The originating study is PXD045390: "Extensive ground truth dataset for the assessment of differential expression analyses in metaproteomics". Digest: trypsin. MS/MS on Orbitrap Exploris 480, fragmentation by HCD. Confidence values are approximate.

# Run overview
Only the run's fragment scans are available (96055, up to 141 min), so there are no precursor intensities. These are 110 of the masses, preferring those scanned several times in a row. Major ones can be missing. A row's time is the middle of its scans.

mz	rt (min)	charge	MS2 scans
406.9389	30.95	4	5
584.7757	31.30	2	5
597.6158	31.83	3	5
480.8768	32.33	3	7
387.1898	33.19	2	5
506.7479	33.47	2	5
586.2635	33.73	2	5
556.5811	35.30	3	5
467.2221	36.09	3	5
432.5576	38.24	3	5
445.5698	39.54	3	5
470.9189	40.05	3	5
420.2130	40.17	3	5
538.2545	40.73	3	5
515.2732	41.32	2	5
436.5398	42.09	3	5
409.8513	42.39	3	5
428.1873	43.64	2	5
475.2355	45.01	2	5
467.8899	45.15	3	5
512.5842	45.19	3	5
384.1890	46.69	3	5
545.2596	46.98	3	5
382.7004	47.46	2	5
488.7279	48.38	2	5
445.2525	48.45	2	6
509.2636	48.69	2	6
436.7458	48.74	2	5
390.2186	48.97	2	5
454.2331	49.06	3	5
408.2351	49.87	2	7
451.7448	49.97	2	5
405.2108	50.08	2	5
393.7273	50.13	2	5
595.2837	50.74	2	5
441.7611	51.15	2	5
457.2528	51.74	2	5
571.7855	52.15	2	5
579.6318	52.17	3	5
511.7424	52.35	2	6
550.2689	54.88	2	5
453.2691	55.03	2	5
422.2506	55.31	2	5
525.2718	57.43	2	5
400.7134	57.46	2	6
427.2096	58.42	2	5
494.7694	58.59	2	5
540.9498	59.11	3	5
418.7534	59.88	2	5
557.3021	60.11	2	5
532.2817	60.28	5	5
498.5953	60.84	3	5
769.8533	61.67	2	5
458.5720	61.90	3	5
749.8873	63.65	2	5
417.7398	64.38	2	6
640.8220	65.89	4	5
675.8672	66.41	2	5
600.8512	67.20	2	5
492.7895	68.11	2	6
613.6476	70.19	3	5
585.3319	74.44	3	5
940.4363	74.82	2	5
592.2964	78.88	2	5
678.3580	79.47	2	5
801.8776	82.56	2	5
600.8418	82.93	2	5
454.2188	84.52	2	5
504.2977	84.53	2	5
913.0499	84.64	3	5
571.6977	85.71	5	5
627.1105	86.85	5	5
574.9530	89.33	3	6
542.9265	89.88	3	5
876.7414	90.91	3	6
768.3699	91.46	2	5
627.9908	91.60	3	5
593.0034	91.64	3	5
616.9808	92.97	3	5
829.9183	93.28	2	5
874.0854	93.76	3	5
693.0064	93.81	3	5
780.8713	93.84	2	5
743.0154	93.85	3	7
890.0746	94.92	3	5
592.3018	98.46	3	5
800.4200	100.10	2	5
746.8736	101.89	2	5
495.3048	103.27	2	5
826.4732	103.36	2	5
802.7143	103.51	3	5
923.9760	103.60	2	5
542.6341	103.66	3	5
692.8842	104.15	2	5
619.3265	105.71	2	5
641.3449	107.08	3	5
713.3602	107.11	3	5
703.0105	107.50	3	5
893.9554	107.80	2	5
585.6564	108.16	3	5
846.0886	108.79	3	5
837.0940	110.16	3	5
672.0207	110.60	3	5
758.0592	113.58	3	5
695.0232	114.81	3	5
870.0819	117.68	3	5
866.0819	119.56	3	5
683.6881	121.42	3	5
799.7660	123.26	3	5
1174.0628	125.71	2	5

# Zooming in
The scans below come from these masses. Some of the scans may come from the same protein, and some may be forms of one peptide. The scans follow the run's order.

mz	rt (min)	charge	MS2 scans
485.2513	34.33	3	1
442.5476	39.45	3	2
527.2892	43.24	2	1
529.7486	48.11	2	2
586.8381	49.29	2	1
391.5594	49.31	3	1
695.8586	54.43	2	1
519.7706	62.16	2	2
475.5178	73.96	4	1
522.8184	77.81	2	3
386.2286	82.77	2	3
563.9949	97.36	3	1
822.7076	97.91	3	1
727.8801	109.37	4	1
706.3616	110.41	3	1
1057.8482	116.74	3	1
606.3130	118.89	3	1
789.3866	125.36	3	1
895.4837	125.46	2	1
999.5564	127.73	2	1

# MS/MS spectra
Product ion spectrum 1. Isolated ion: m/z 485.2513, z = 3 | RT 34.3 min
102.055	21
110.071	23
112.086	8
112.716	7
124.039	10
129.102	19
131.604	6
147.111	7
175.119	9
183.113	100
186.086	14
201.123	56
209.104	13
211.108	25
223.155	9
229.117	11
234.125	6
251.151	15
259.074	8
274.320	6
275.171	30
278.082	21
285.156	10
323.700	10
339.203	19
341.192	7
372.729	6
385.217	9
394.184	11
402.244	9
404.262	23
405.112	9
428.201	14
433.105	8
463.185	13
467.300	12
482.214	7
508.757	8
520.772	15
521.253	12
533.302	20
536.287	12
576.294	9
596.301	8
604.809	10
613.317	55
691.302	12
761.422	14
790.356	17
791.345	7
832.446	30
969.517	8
Peptide: EVGQAHADLETRK [99%]
Peaks accounted for:
102.055 a1+
110.071 H immonium
112.086 R-NH3 immonium
129.102 y1-H2O+
147.111 y1+
186.086 int(GQ)
201.123 a2+
209.104 int(AH)
211.108 b2-H2O+
229.117 b2+
285.156 int(VGQ)
323.700 y5++
394.184 int(GQAH)
404.262 y3+
520.772 y9++
533.302 y4+
576.294 y10-NH3++
604.809 y11-NH3++
613.317 y11++
761.422 y6+
790.356 b8-H2O+
791.345 b8-NH3+
832.446 y7+
969.517 y8+

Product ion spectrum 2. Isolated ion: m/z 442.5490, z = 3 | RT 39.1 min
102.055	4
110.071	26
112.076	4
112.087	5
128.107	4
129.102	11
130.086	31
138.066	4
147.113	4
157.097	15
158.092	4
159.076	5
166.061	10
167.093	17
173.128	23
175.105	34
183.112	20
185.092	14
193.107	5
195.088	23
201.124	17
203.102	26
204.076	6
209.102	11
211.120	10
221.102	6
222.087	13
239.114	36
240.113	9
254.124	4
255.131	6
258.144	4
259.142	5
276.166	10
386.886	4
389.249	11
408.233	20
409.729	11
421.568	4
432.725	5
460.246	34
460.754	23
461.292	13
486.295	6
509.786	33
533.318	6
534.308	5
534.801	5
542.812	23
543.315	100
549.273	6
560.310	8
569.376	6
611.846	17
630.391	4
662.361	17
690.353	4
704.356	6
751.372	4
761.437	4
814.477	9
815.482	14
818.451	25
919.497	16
Peptide: EVGQAHADLETR [85%] or anything else [15%]
Peaks accounted for:
102.055 a1+
110.071 H immonium
112.087 R-NH3 immonium
158.092 y1-NH3+
201.124 a2+
258.144 a3+
259.142 y2-NH3+
276.166 y2+
549.273 y10++
704.356 y6+

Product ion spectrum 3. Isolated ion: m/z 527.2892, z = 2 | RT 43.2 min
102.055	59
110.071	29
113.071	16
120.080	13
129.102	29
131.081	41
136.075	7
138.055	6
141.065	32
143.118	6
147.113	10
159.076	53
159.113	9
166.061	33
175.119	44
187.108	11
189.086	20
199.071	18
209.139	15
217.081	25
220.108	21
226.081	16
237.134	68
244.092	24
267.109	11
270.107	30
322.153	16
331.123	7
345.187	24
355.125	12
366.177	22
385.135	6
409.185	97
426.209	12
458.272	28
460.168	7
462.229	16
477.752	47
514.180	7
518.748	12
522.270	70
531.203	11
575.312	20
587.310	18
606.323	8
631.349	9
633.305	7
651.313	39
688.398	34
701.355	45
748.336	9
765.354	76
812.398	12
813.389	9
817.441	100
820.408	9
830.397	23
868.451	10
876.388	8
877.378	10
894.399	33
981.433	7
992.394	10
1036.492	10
Peptide: VHELLATDR [99%]
Peaks accounted for:
102.055 E immonium
110.071 H immonium
175.119 y1+
209.139 a2+
237.134 b2+
366.177 b3+
462.229 y4+
477.752 y8++
575.312 y5+
688.398 y6+
817.441 y7+
Looks chimeric with: ASENELSM(+15.99)R, charge 2, m/z 526.74; its peaks: b2+ 159.076, y2+ 322.153, y3+ 409.185, y4+ 522.270, b5+ 531.203, y5+ 651.313, y6+ 765.354, y7+ 894.399, y8+ 981.433

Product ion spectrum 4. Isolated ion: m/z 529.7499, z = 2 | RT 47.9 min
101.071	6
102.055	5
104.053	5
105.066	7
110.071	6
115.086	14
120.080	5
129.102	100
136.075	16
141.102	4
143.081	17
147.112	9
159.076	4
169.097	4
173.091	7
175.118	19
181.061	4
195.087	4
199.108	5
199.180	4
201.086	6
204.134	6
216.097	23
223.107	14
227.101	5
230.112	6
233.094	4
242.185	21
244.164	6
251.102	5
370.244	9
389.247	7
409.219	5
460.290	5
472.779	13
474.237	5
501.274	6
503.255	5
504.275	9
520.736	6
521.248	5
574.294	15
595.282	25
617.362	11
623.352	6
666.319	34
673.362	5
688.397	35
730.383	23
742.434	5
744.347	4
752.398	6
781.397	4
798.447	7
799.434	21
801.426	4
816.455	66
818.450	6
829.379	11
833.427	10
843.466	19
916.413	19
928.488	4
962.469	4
Peptide: AASYAGESFR [99%]
Peaks accounted for:
102.055 E immonium
115.086 a2+
120.080 F immonium
136.075 Y immonium
143.081 b2+
175.118 y1+
230.112 b3+
409.219 y3+
595.282 y5+
666.319 y6+
829.379 y7+
916.413 y8+
Looks chimeric with: SQLGVAEAAGR, charge 2, m/z 529.78; its peaks: b2+ 216.097, y5+ 503.255, y6+ 574.294, y7+ 673.362, y8+ 730.383, y9+ 843.466

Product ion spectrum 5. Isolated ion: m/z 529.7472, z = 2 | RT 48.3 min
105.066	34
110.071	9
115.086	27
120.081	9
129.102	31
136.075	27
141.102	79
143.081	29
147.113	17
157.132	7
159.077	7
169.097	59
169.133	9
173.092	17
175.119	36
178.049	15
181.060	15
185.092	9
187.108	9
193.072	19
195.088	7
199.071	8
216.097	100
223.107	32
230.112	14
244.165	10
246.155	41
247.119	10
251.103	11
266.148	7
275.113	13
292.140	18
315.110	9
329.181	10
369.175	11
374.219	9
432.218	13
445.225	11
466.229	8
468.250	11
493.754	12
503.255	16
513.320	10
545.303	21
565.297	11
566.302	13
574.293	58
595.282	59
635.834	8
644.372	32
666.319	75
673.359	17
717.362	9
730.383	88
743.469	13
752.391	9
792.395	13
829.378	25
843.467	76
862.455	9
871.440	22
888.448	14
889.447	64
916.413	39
The same precursor as scan 4 and at about the same time. Recurring here: that scan's b2+, b3+, y1+, y5+, y6+, y7+ and y8+.
Peptide: AASYAGESFR [99%]
Peaks accounted for:
115.086 a2+
120.081 F immonium
136.075 Y immonium
143.081 b2+
175.119 y1+
230.112 b3+
595.282 y5+
666.319 y6+
829.378 y7+
916.413 y8+
Looks chimeric with: SQLGVAEAAGR, charge 2, m/z 529.78; its peaks: b2+ 216.097, b3+ 329.181, y5+ 503.255, y6+ 574.293, y7+ 673.359, y8+ 730.383, y9+ 843.467

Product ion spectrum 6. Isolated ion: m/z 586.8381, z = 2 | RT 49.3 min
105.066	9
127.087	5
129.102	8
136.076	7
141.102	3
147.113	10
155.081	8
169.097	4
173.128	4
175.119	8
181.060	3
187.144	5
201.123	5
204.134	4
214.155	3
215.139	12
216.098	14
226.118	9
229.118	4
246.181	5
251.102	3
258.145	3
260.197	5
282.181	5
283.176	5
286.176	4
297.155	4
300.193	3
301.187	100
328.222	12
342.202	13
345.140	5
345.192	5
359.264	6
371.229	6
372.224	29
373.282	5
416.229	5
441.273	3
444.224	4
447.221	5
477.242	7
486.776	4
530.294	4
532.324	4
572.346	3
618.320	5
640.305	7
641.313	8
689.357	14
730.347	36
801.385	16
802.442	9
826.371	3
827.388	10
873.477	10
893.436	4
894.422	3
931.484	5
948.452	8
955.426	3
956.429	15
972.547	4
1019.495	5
Peptide: ISVAIAAEKDR [90%]
Peaks accounted for:
173.128 a2+
175.119 y1+
201.123 b2+
282.181 b3-H2O+
300.193 b3+
371.229 b4+
486.776 y9++
530.294 y10++
618.320 y5+
689.357 y6+
802.442 y7+
873.477 y8+
972.547 y9+
Looks chimeric with: GPAFAPANDASR, charge 2, m/z 587.29; its peaks: b2+ 155.081, b3+ 226.118, b5+ 444.224, y7+ 730.347, y8+ 801.385, y9+ 948.452, y10+ 1019.495

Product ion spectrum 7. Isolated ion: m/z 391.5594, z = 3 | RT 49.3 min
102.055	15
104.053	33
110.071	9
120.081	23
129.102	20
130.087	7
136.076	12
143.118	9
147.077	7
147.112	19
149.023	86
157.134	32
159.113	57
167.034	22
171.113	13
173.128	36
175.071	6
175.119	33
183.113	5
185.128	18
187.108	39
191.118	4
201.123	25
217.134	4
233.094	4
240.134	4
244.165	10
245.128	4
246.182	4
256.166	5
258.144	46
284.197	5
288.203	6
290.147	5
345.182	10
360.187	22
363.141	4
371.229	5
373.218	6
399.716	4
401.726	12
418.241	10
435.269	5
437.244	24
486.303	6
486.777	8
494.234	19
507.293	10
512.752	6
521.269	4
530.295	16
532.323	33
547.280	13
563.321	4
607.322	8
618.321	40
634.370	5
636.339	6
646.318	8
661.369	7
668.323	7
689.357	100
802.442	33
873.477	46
The same neutral mass as scan 6, in a different charge state and at about the same time. Recurring here: that scan's b4+, y1+, y5+, y6+, y7+, y8+, y9++ and y10++.
Peptide: ISVAIAAEKDR [99%]
Peaks accounted for:
102.055 E immonium
173.128 a2+
175.119 y1+
183.113 b2-H2O+
201.123 b2+
240.134 int(SVA-H2O)
256.166 int(AIA)
258.144 int(SVA)
284.197 int(VAI)
290.147 y2+
345.182 y6++
371.229 b4+
401.726 y7++
418.241 y3+
437.244 y8++
486.777 y9++
530.295 y10++
547.280 y4+
618.321 y5+
689.357 y6+
802.442 y7+
873.477 y8+

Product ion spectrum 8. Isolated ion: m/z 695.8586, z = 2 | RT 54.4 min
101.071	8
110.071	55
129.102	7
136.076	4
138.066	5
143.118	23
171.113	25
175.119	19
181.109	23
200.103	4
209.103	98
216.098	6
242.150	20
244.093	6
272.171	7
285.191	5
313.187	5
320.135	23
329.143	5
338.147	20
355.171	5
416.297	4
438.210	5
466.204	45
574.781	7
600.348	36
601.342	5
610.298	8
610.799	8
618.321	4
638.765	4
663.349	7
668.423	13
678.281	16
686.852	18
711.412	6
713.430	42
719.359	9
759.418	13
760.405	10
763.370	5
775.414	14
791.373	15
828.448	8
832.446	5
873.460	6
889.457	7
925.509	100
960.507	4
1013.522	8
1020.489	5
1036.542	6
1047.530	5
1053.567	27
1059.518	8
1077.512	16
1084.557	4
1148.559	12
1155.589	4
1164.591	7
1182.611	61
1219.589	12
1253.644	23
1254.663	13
Peptide: HAEQPDIPGASIR [99%]
Peaks accounted for:
101.071 Q immonium
110.071 H immonium
175.119 y1+
181.109 a2+
209.103 b2+
216.098 int(GAS)
320.135 b3-H2O+
329.143 int(AEQ)
338.147 b3+
438.210 a4+
466.204 b4+
600.348 y6+
618.321 y12-H2O++
678.281 b6+
686.852 p-H2O++
713.430 y7+
763.370 a7+
791.373 b7+
925.509 y9+
1036.542 y10-NH3+
1053.567 y10+
1164.591 y11-H2O+
1182.611 y11+
1253.644 y12+
Looks chimeric with: AVAAGM(+15.99)NPMDLKR, charge 2, m/z 695.35; its peaks: b2+ 171.113, b3+ 242.150, b4+ 313.187, y3+ 416.297, y6+ 759.418, y7+ 873.460, y9+ 1077.512, y10+ 1148.559, y11+ 1219.589

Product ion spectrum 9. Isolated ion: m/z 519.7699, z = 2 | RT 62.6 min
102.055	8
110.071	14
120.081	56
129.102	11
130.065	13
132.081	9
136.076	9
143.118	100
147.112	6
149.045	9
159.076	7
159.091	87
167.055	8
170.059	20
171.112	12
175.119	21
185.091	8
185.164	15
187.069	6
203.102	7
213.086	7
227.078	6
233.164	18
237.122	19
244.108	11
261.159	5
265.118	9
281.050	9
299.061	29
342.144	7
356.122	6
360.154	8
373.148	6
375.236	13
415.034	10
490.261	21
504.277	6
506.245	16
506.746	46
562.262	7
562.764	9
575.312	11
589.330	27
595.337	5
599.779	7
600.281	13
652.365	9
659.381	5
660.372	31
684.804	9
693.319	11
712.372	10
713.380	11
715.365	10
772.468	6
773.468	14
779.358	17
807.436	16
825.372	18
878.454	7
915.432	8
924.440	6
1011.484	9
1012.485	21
Peptide: ETFAVDTVR picked at isotope +1 [99%]
Peaks accounted for:
102.055 a1+
120.081 F immonium
175.119 y1+
203.102 a2+
213.086 b2-H2O+
237.122 y4-NH3++
360.154 b3-H2O+
375.236 y3+
490.261 y4+
589.330 y5+
660.372 y6+
807.436 y7+

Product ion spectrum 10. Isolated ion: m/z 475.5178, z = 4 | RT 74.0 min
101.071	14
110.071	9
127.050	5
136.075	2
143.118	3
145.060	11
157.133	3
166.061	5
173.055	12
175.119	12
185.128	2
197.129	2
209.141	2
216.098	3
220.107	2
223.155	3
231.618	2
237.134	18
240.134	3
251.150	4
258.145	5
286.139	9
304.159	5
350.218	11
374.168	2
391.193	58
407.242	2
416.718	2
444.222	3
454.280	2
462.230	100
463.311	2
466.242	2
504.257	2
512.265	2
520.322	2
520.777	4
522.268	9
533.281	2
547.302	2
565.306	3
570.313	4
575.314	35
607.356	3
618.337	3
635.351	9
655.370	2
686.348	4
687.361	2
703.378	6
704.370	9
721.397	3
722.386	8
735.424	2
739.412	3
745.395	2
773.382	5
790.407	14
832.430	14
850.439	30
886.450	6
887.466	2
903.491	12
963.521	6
Peptide: IAASLDDSIVVHRTFVR [55%] or anything else [45%]
Peaks accounted for:
110.071 H immonium
157.133 a2+
175.119 y1+
185.128 b2+
607.356 y10++
722.386 y12++
886.450 b9+
Looks chimeric with: DGLVHISQLASER, charge 3, m/z 475.59; its peaks: b2+ 173.055, b3+ 286.139, y2+ 304.159, y3+ 391.193, y4+ 462.230, b5+ 522.268, y5+ 575.314, b6+ 635.351, y7+ 790.407, b8+ 850.439, y8+ 903.491, b9+ 963.521

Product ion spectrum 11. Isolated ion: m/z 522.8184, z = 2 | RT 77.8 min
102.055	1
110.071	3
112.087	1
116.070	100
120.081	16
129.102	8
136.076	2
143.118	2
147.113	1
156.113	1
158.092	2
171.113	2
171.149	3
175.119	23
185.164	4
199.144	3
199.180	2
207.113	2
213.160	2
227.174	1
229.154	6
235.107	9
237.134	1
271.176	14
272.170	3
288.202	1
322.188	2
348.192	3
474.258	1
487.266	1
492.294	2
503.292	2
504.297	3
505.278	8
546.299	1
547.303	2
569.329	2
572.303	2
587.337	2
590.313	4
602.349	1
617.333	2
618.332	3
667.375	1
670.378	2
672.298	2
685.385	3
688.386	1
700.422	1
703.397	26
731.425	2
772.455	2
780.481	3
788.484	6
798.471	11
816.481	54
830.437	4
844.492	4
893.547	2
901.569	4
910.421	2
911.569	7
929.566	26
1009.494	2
Peptide: KTTGTTLLIP [90%]
Peaks accounted for:
116.070 y1+
199.180 int(LL-CO)
227.174 int(LL)
229.154 y2+
572.303 b6-H2O+
590.313 b6+
685.385 b7-H2O+
703.397 b7+
788.484 a8+
798.471 b8-H2O+
816.481 b8+
901.569 a9+
929.566 b9+

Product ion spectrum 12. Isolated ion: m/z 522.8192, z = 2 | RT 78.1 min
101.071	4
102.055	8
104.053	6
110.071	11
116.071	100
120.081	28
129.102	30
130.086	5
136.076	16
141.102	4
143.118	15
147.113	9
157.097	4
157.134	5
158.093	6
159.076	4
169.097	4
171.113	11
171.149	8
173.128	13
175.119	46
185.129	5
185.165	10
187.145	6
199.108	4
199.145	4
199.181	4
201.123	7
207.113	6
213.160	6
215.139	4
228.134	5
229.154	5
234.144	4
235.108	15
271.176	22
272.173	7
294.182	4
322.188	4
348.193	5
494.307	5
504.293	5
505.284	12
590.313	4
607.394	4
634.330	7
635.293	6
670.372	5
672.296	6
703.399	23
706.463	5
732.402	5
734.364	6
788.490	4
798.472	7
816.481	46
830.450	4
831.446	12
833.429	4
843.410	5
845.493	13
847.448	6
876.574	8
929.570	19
Same precursor as scan 11 and at about the same time. Recurring here: scan 11's b6+, b7+, b8+, b9+, y1+ and y2+.
Peptide: KTTGTTLLIP [90%]
Peaks accounted for:
116.071 y1+
229.154 y2+
590.313 b6+
703.399 b7+
788.490 a8+
798.472 b8-H2O+
816.481 b8+
929.570 b9+

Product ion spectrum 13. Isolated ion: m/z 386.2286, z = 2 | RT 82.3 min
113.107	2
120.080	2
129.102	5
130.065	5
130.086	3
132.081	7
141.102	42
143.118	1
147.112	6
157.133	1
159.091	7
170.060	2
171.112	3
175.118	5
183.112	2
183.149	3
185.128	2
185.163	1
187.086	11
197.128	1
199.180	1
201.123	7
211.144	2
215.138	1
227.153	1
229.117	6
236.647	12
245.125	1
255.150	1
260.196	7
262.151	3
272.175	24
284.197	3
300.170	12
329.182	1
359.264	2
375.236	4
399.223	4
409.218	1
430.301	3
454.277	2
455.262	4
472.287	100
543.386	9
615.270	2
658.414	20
Peptide: KGNPLSR [90%]
Peaks accounted for:
175.118 y1+
183.112 int(LS-H2O)
183.149 int(PL-CO)
201.123 int(LS)
211.144 int(PL)
236.647 y4++
245.125 y2-NH3+
262.151 y2+
272.175 a3+
300.170 b3+
375.236 y3+
454.277 y4-H2O+
455.262 y4-NH3+
472.287 y4+
Looks chimeric with: DDRIDLAVLK, charge 3, m/z 386.56; its peaks: y1+ 147.112, y2+ 260.196, y3+ 359.264, y4+ 430.301, y5+ 543.386, b5+ 615.270, y6+ 658.414

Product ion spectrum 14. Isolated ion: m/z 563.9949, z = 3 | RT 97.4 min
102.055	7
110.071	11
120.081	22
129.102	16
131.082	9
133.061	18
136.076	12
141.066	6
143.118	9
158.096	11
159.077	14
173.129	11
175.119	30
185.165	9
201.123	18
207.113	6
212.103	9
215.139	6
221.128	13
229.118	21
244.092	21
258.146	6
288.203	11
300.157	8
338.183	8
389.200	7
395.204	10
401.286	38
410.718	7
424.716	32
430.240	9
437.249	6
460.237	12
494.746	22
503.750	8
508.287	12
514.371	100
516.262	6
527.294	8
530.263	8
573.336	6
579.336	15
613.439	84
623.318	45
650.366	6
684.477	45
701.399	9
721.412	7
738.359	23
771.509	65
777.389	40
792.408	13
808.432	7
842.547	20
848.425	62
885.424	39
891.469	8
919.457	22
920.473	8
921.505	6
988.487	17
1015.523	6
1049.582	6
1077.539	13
Peptide: SLGHIDPGAASAVIILR [99%]
Peaks accounted for:
110.071 H immonium
131.082 int(AS-CO)
141.066 int(AS-H2O)
159.077 int(AS)
173.129 a2+
175.119 y1+
201.123 b2+
229.118 int(ID)
258.146 b3+
288.203 y2+
389.200 b8++
395.204 b4+
401.286 y3+
424.716 b9++
460.237 b10++
494.746 b11-H2O++
503.750 b11++
508.287 b5+
514.371 y4+
530.263 b12-H2O++
613.439 y5+
623.318 b6+
684.477 y6+
771.509 y7+
777.389 b8+
842.547 y8+
848.425 b9+
891.469 a10+
919.457 b10+
988.487 b11-H2O+
1077.539 b12+

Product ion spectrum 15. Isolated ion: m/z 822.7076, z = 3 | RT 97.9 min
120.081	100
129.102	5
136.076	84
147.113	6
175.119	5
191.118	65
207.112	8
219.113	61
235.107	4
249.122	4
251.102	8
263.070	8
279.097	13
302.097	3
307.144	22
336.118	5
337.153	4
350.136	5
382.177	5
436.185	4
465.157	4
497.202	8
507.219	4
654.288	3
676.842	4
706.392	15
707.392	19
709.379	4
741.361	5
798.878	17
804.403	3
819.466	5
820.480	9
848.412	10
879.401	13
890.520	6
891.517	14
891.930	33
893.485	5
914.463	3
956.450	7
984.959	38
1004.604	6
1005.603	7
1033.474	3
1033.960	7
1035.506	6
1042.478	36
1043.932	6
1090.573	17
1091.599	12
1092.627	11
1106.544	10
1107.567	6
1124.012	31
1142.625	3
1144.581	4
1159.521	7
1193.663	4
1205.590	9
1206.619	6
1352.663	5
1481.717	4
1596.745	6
Peptide: FAYDGESVDEFVARPQFAEC(+57.02)K picked at isotope +1 [99%]
Peaks accounted for:
120.081 F immonium
129.102 y1-H2O+
136.076 Y immonium
147.113 y1+
191.118 a2+
207.112 int(AY-CO)
219.113 b2+
235.107 int(AY)
251.102 int(YD-CO)
279.097 int(YD)
302.097 int(DGE)
307.144 y2+
336.118 int(YDG)
350.136 int(AYD)
382.177 b3+
436.185 y3+
497.202 b4+
507.219 y4+
654.288 y5+
676.842 y11++
741.361 y12++
798.878 y13++
848.412 y14++
879.401 y7+
891.930 y15++
956.450 y16++
984.959 y17++
1033.474 y18-H2O++
1033.960 y18-NH3++
1035.506 y8+
1042.478 y18++
1106.544 y9+
1124.012 y19++
1159.521 y20++
1352.663 y11+
1481.717 y12+
1596.745 y13+

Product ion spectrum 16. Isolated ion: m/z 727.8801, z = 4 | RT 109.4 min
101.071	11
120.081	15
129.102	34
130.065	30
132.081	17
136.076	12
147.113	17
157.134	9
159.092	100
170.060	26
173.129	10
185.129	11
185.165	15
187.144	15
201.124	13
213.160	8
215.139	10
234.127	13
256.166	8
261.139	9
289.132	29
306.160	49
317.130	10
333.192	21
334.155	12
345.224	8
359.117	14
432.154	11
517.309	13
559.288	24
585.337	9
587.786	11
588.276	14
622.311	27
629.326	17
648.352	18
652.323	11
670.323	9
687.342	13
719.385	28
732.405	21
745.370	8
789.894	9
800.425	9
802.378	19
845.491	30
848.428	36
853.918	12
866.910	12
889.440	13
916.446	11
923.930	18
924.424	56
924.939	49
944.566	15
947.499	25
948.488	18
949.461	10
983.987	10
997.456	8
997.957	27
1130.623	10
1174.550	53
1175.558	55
Peptide: AAQVLKEDEHLSAADQAAIVEAMTAGIR [90%]
Peaks accounted for:
101.071 Q immonium
345.224 y3+
517.309 y5+
648.352 y6+
719.385 y7+
789.894 b15++
848.428 y8+
853.918 b16++
889.440 b17++
916.446 b18-NH3++
947.499 y9+
Looks chimeric with: WFDENWKPQFDQPEWK, charge 3, m/z 727.33; its peaks: y1+ 147.113, y2+ 333.192, b2+ 334.155, y4+ 559.288, y5+ 687.342, y6+ 802.378, y9+ 1174.550

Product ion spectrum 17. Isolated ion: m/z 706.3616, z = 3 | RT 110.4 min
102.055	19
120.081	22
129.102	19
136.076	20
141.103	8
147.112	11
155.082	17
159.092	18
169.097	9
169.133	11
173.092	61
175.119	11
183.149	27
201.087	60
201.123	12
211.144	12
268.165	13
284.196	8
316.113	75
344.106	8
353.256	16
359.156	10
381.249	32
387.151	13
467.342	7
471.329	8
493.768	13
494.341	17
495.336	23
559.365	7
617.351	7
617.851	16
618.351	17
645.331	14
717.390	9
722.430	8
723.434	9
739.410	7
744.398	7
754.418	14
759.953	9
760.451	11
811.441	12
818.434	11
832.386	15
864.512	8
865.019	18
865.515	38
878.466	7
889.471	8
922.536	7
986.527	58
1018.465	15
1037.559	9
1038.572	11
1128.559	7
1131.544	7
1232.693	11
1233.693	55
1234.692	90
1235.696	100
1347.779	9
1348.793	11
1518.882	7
Peptide: GDKTMLDAWIPATEAAVTAR [90%]
Peaks accounted for:
102.055 E immonium
159.092 W immonium
175.119 y1+
493.768 y10++
717.390 y7+
818.434 y8+
832.386 b8+
889.471 y9+
986.527 y10+
1018.465 b9+
1131.544 b10+

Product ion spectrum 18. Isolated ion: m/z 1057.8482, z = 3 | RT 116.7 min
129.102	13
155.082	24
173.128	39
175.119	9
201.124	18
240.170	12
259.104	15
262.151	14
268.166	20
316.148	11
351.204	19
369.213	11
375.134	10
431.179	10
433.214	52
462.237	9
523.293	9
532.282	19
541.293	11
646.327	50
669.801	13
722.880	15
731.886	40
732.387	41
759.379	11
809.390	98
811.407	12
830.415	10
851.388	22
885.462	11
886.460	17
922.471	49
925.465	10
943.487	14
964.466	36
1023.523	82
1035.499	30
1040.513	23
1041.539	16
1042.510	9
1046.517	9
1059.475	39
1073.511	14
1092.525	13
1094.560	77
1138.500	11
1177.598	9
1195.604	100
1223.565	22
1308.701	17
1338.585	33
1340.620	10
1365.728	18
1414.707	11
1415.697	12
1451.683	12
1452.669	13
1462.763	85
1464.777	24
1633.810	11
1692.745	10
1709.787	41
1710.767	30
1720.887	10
Peptide: SIDDYKEIAGMDISGNPGLTATLYNVGNSR [99%]
Peaks accounted for:
155.082 int(PG)
173.128 a2+
175.119 y1+
201.124 b2+
259.104 int(SGN)
262.151 y2+
268.166 int(PGL)
316.148 b3+
369.213 int(PGLT)
375.134 int(AGMD)
431.179 b4+
433.214 y4+
532.282 y5+
646.327 y6+
669.801 b12++
722.880 y14-H2O++
731.886 y14++
732.387 y14++ iso1
809.390 y7+
851.388 b7+
922.471 y8+
964.466 b8+
1023.523 y9+
1035.499 b9+
1040.513 y20++
1092.525 b10+
1094.560 y10+
1177.598 y11-H2O+
1195.604 y11+
1223.565 b11+
1308.701 y12+
1338.585 b12+
1365.728 y13+
1451.683 b13+
1462.763 y14+
1633.810 y16+
1692.745 b16-NH3+
1709.787 b16+
1720.887 y17+

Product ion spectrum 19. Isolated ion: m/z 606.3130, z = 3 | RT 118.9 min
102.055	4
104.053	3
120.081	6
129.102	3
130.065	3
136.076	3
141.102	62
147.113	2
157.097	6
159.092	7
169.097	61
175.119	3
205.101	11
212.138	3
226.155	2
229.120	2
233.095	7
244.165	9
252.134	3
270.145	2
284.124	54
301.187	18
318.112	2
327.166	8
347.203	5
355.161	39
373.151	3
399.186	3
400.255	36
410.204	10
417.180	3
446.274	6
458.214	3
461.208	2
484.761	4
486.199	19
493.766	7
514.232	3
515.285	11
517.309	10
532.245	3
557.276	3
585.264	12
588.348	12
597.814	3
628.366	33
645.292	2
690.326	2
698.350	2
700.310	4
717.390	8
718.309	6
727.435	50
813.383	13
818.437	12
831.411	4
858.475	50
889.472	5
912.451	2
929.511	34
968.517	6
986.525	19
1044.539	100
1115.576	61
Compared with scan 17, the neutral mass is about 300.15 Da lighter. Shared peaks include scan 17's y1+, y7+, y8+, y9+, y10+ and y10++. Moved by the same mass: that scan's b8+ to 532.245 (b5+ here), b10+ to 831.411 (b7+ here).
Peptide: TMLDAWIPATEAAVTAR [99%]
Peaks accounted for:
102.055 E immonium
104.053 M immonium
159.092 W immonium
175.119 y1+
205.101 a2+
233.095 b2+
347.203 y3+
446.274 y4+
461.208 b4+
484.761 y10-H2O++
493.766 y10++
514.232 b5-H2O+
517.309 y5+
532.245 b5+
588.348 y6+
700.310 b6-H2O+
717.390 y7+
818.437 y8+
831.411 b7+
889.472 y9+
968.517 y10-H2O+
986.525 y10+

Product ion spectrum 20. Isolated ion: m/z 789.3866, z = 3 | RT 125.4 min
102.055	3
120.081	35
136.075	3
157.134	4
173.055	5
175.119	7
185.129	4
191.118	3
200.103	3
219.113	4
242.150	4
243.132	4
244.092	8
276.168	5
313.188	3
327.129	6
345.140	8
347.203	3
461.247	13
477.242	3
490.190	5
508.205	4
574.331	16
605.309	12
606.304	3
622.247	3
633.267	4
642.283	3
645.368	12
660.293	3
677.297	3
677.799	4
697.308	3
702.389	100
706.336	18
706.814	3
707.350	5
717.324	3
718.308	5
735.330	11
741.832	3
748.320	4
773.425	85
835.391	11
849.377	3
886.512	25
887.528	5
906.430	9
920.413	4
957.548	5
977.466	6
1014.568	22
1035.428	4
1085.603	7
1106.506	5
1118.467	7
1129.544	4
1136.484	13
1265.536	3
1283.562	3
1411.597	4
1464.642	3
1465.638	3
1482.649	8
Peptide: AAGSLEMWTSILEAAETGANSTR [90%]
Peaks accounted for:
102.055 E immonium
175.119 y1+
200.103 b3+
276.168 y2+
477.242 y4+
835.391 y8+
906.430 y9+
977.466 y10+
1106.506 y11+
1129.544 b11-H2O+
Looks chimeric with: DGATYNINADTFAGAIAGALNATR, charge 3, m/z 790.06; its peaks: b2+ 173.055, b3+ 244.092, b4+ 345.140, y3+ 347.203, y4+ 461.247, b5+ 508.205, y5+ 574.331, b6+ 622.247, y6+ 645.368, y7+ 702.389, b7+ 735.330, y8+ 773.425, b8+ 849.377, y9+ 886.512, b9+ 920.413, y10+ 957.548, y11+ 1014.568, y12+ 1085.603, b11+ 1136.484, b12+ 1283.562, b15+ 1482.649

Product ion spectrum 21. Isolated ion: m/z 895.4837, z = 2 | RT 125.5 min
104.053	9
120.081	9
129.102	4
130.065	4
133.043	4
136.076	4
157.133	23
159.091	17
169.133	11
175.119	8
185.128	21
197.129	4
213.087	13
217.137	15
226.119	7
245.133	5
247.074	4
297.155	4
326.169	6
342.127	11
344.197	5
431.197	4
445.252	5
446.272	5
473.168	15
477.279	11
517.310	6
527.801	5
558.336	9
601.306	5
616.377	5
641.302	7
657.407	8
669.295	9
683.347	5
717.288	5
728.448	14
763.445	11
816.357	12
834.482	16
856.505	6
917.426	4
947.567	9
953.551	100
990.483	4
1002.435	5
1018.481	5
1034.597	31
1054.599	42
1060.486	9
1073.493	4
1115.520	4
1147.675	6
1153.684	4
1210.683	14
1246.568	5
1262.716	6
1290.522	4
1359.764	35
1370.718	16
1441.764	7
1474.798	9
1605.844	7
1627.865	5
Peptide: AIMDPDISLAFVAASIR [99%]
Peaks accounted for:
104.053 M immonium
120.081 F immonium
157.133 a2+
175.119 y1+
185.128 b2+
326.169 int(PDI)
431.197 b4+
446.272 y4+
517.310 y5+
616.377 y6+
763.445 y7+
834.482 y8+
947.567 y9+
1034.597 y10+
1147.675 y11+
1262.716 y12+
1359.764 y13+
1474.798 y14+
1605.844 y15+

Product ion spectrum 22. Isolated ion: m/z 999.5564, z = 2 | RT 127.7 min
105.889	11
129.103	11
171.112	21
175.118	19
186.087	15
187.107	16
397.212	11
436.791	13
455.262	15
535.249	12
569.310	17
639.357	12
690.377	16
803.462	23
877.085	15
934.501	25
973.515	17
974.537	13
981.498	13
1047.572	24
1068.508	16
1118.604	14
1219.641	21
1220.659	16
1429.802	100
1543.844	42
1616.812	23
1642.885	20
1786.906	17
Peptide: GLGQVNPLTALMLSDLVTR [99%]
Peaks accounted for:
171.112 b2+
175.118 y1+
186.087 int(GQ)
455.262 b5+
569.310 b6+
690.377 y6+
803.462 y7+
934.501 y8+
1047.572 y9+
1429.802 y13+
1543.844 y14+

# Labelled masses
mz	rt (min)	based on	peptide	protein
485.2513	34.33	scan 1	EVGQAHADLETRK	qor1
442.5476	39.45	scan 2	EVGQAHADLETR	qor1
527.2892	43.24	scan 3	VHELLATDR	DUF1402 family protein (Q1MNB2)
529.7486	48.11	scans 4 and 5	AASYAGESFR	DUF1402 family protein (Q1MNB2)
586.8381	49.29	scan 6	ISVAIAAEKDR	dhaL4
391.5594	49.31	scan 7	ISVAIAAEKDR	dhaL4
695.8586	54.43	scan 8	HAEQPDIPGASIR	DUF1402 family protein (Q1MNB2)
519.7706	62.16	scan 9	ETFAVDTVR picked at isotope +1	dhaL4
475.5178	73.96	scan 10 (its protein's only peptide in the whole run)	IAASLDDSIVVHRTFVR (uncertain)	LacI family transcriptional regulator (Q1MJE7), if the peptide is right (rests on one peptide)
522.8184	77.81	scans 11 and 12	KTTGTTLLIP	qor1
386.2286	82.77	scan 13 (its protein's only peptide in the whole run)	KGNPLSR	fimB (rests on one peptide)
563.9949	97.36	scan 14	SLGHIDPGAASAVIILR	dhaL4
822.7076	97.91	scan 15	FAYDGESVDEFVARPQFAEC(+57.02)K picked at isotope +1	DUF1402 family protein (Q1MNB2)
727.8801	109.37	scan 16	AAQVLKEDEHLSAADQAAIVEAMTAGIR	dhaL4
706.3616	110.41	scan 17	GDKTMLDAWIPATEAAVTAR	dhaL4
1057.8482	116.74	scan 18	SIDDYKEIAGMDISGNPGLTATLYNVGNSR	DUF1402 family protein (Q1MNB2)
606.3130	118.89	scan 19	TMLDAWIPATEAAVTAR	dhaL4
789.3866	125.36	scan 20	AAGSLEMWTSILEAAETGANSTR	dhaL4
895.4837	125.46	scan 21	AIMDPDISLAFVAASIR	DUF1402 family protein (Q1MNB2)
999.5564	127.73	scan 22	GLGQVNPLTALMLSDLVTR	DUF1402 family protein (Q1MNB2)

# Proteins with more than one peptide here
- Scans 1, 2, 11 and 12: 3 peptides of Quinone oxidoreductase (qor1, Q1MGQ8, Rhizobium johnstonii). These scans cover residues 305-326 of its 326 residues.
- Scans 3, 4, 5, 8, 15, 18, 21 and 22: 7 peptides of DUF1402 family protein (RL0052, Q1MNB2, Rhizobium johnstonii). These scans cover residues 32-44, 60-68, 113-143, 193-211, 229-245 and 247-276 of its 315 residues.
- Scans 6, 7, 9, 14, 16, 17, 19 and 20: 7 peptides of PTS-dependent dihydroxyacetone kinase, ADP-binding subunit (dhaL4, Q1MIG3, Rhizobium johnstonii). These scans cover residues 17-27, 95-122, 130-149, 152-174, 190-206 and 210-218 of its 222 residues.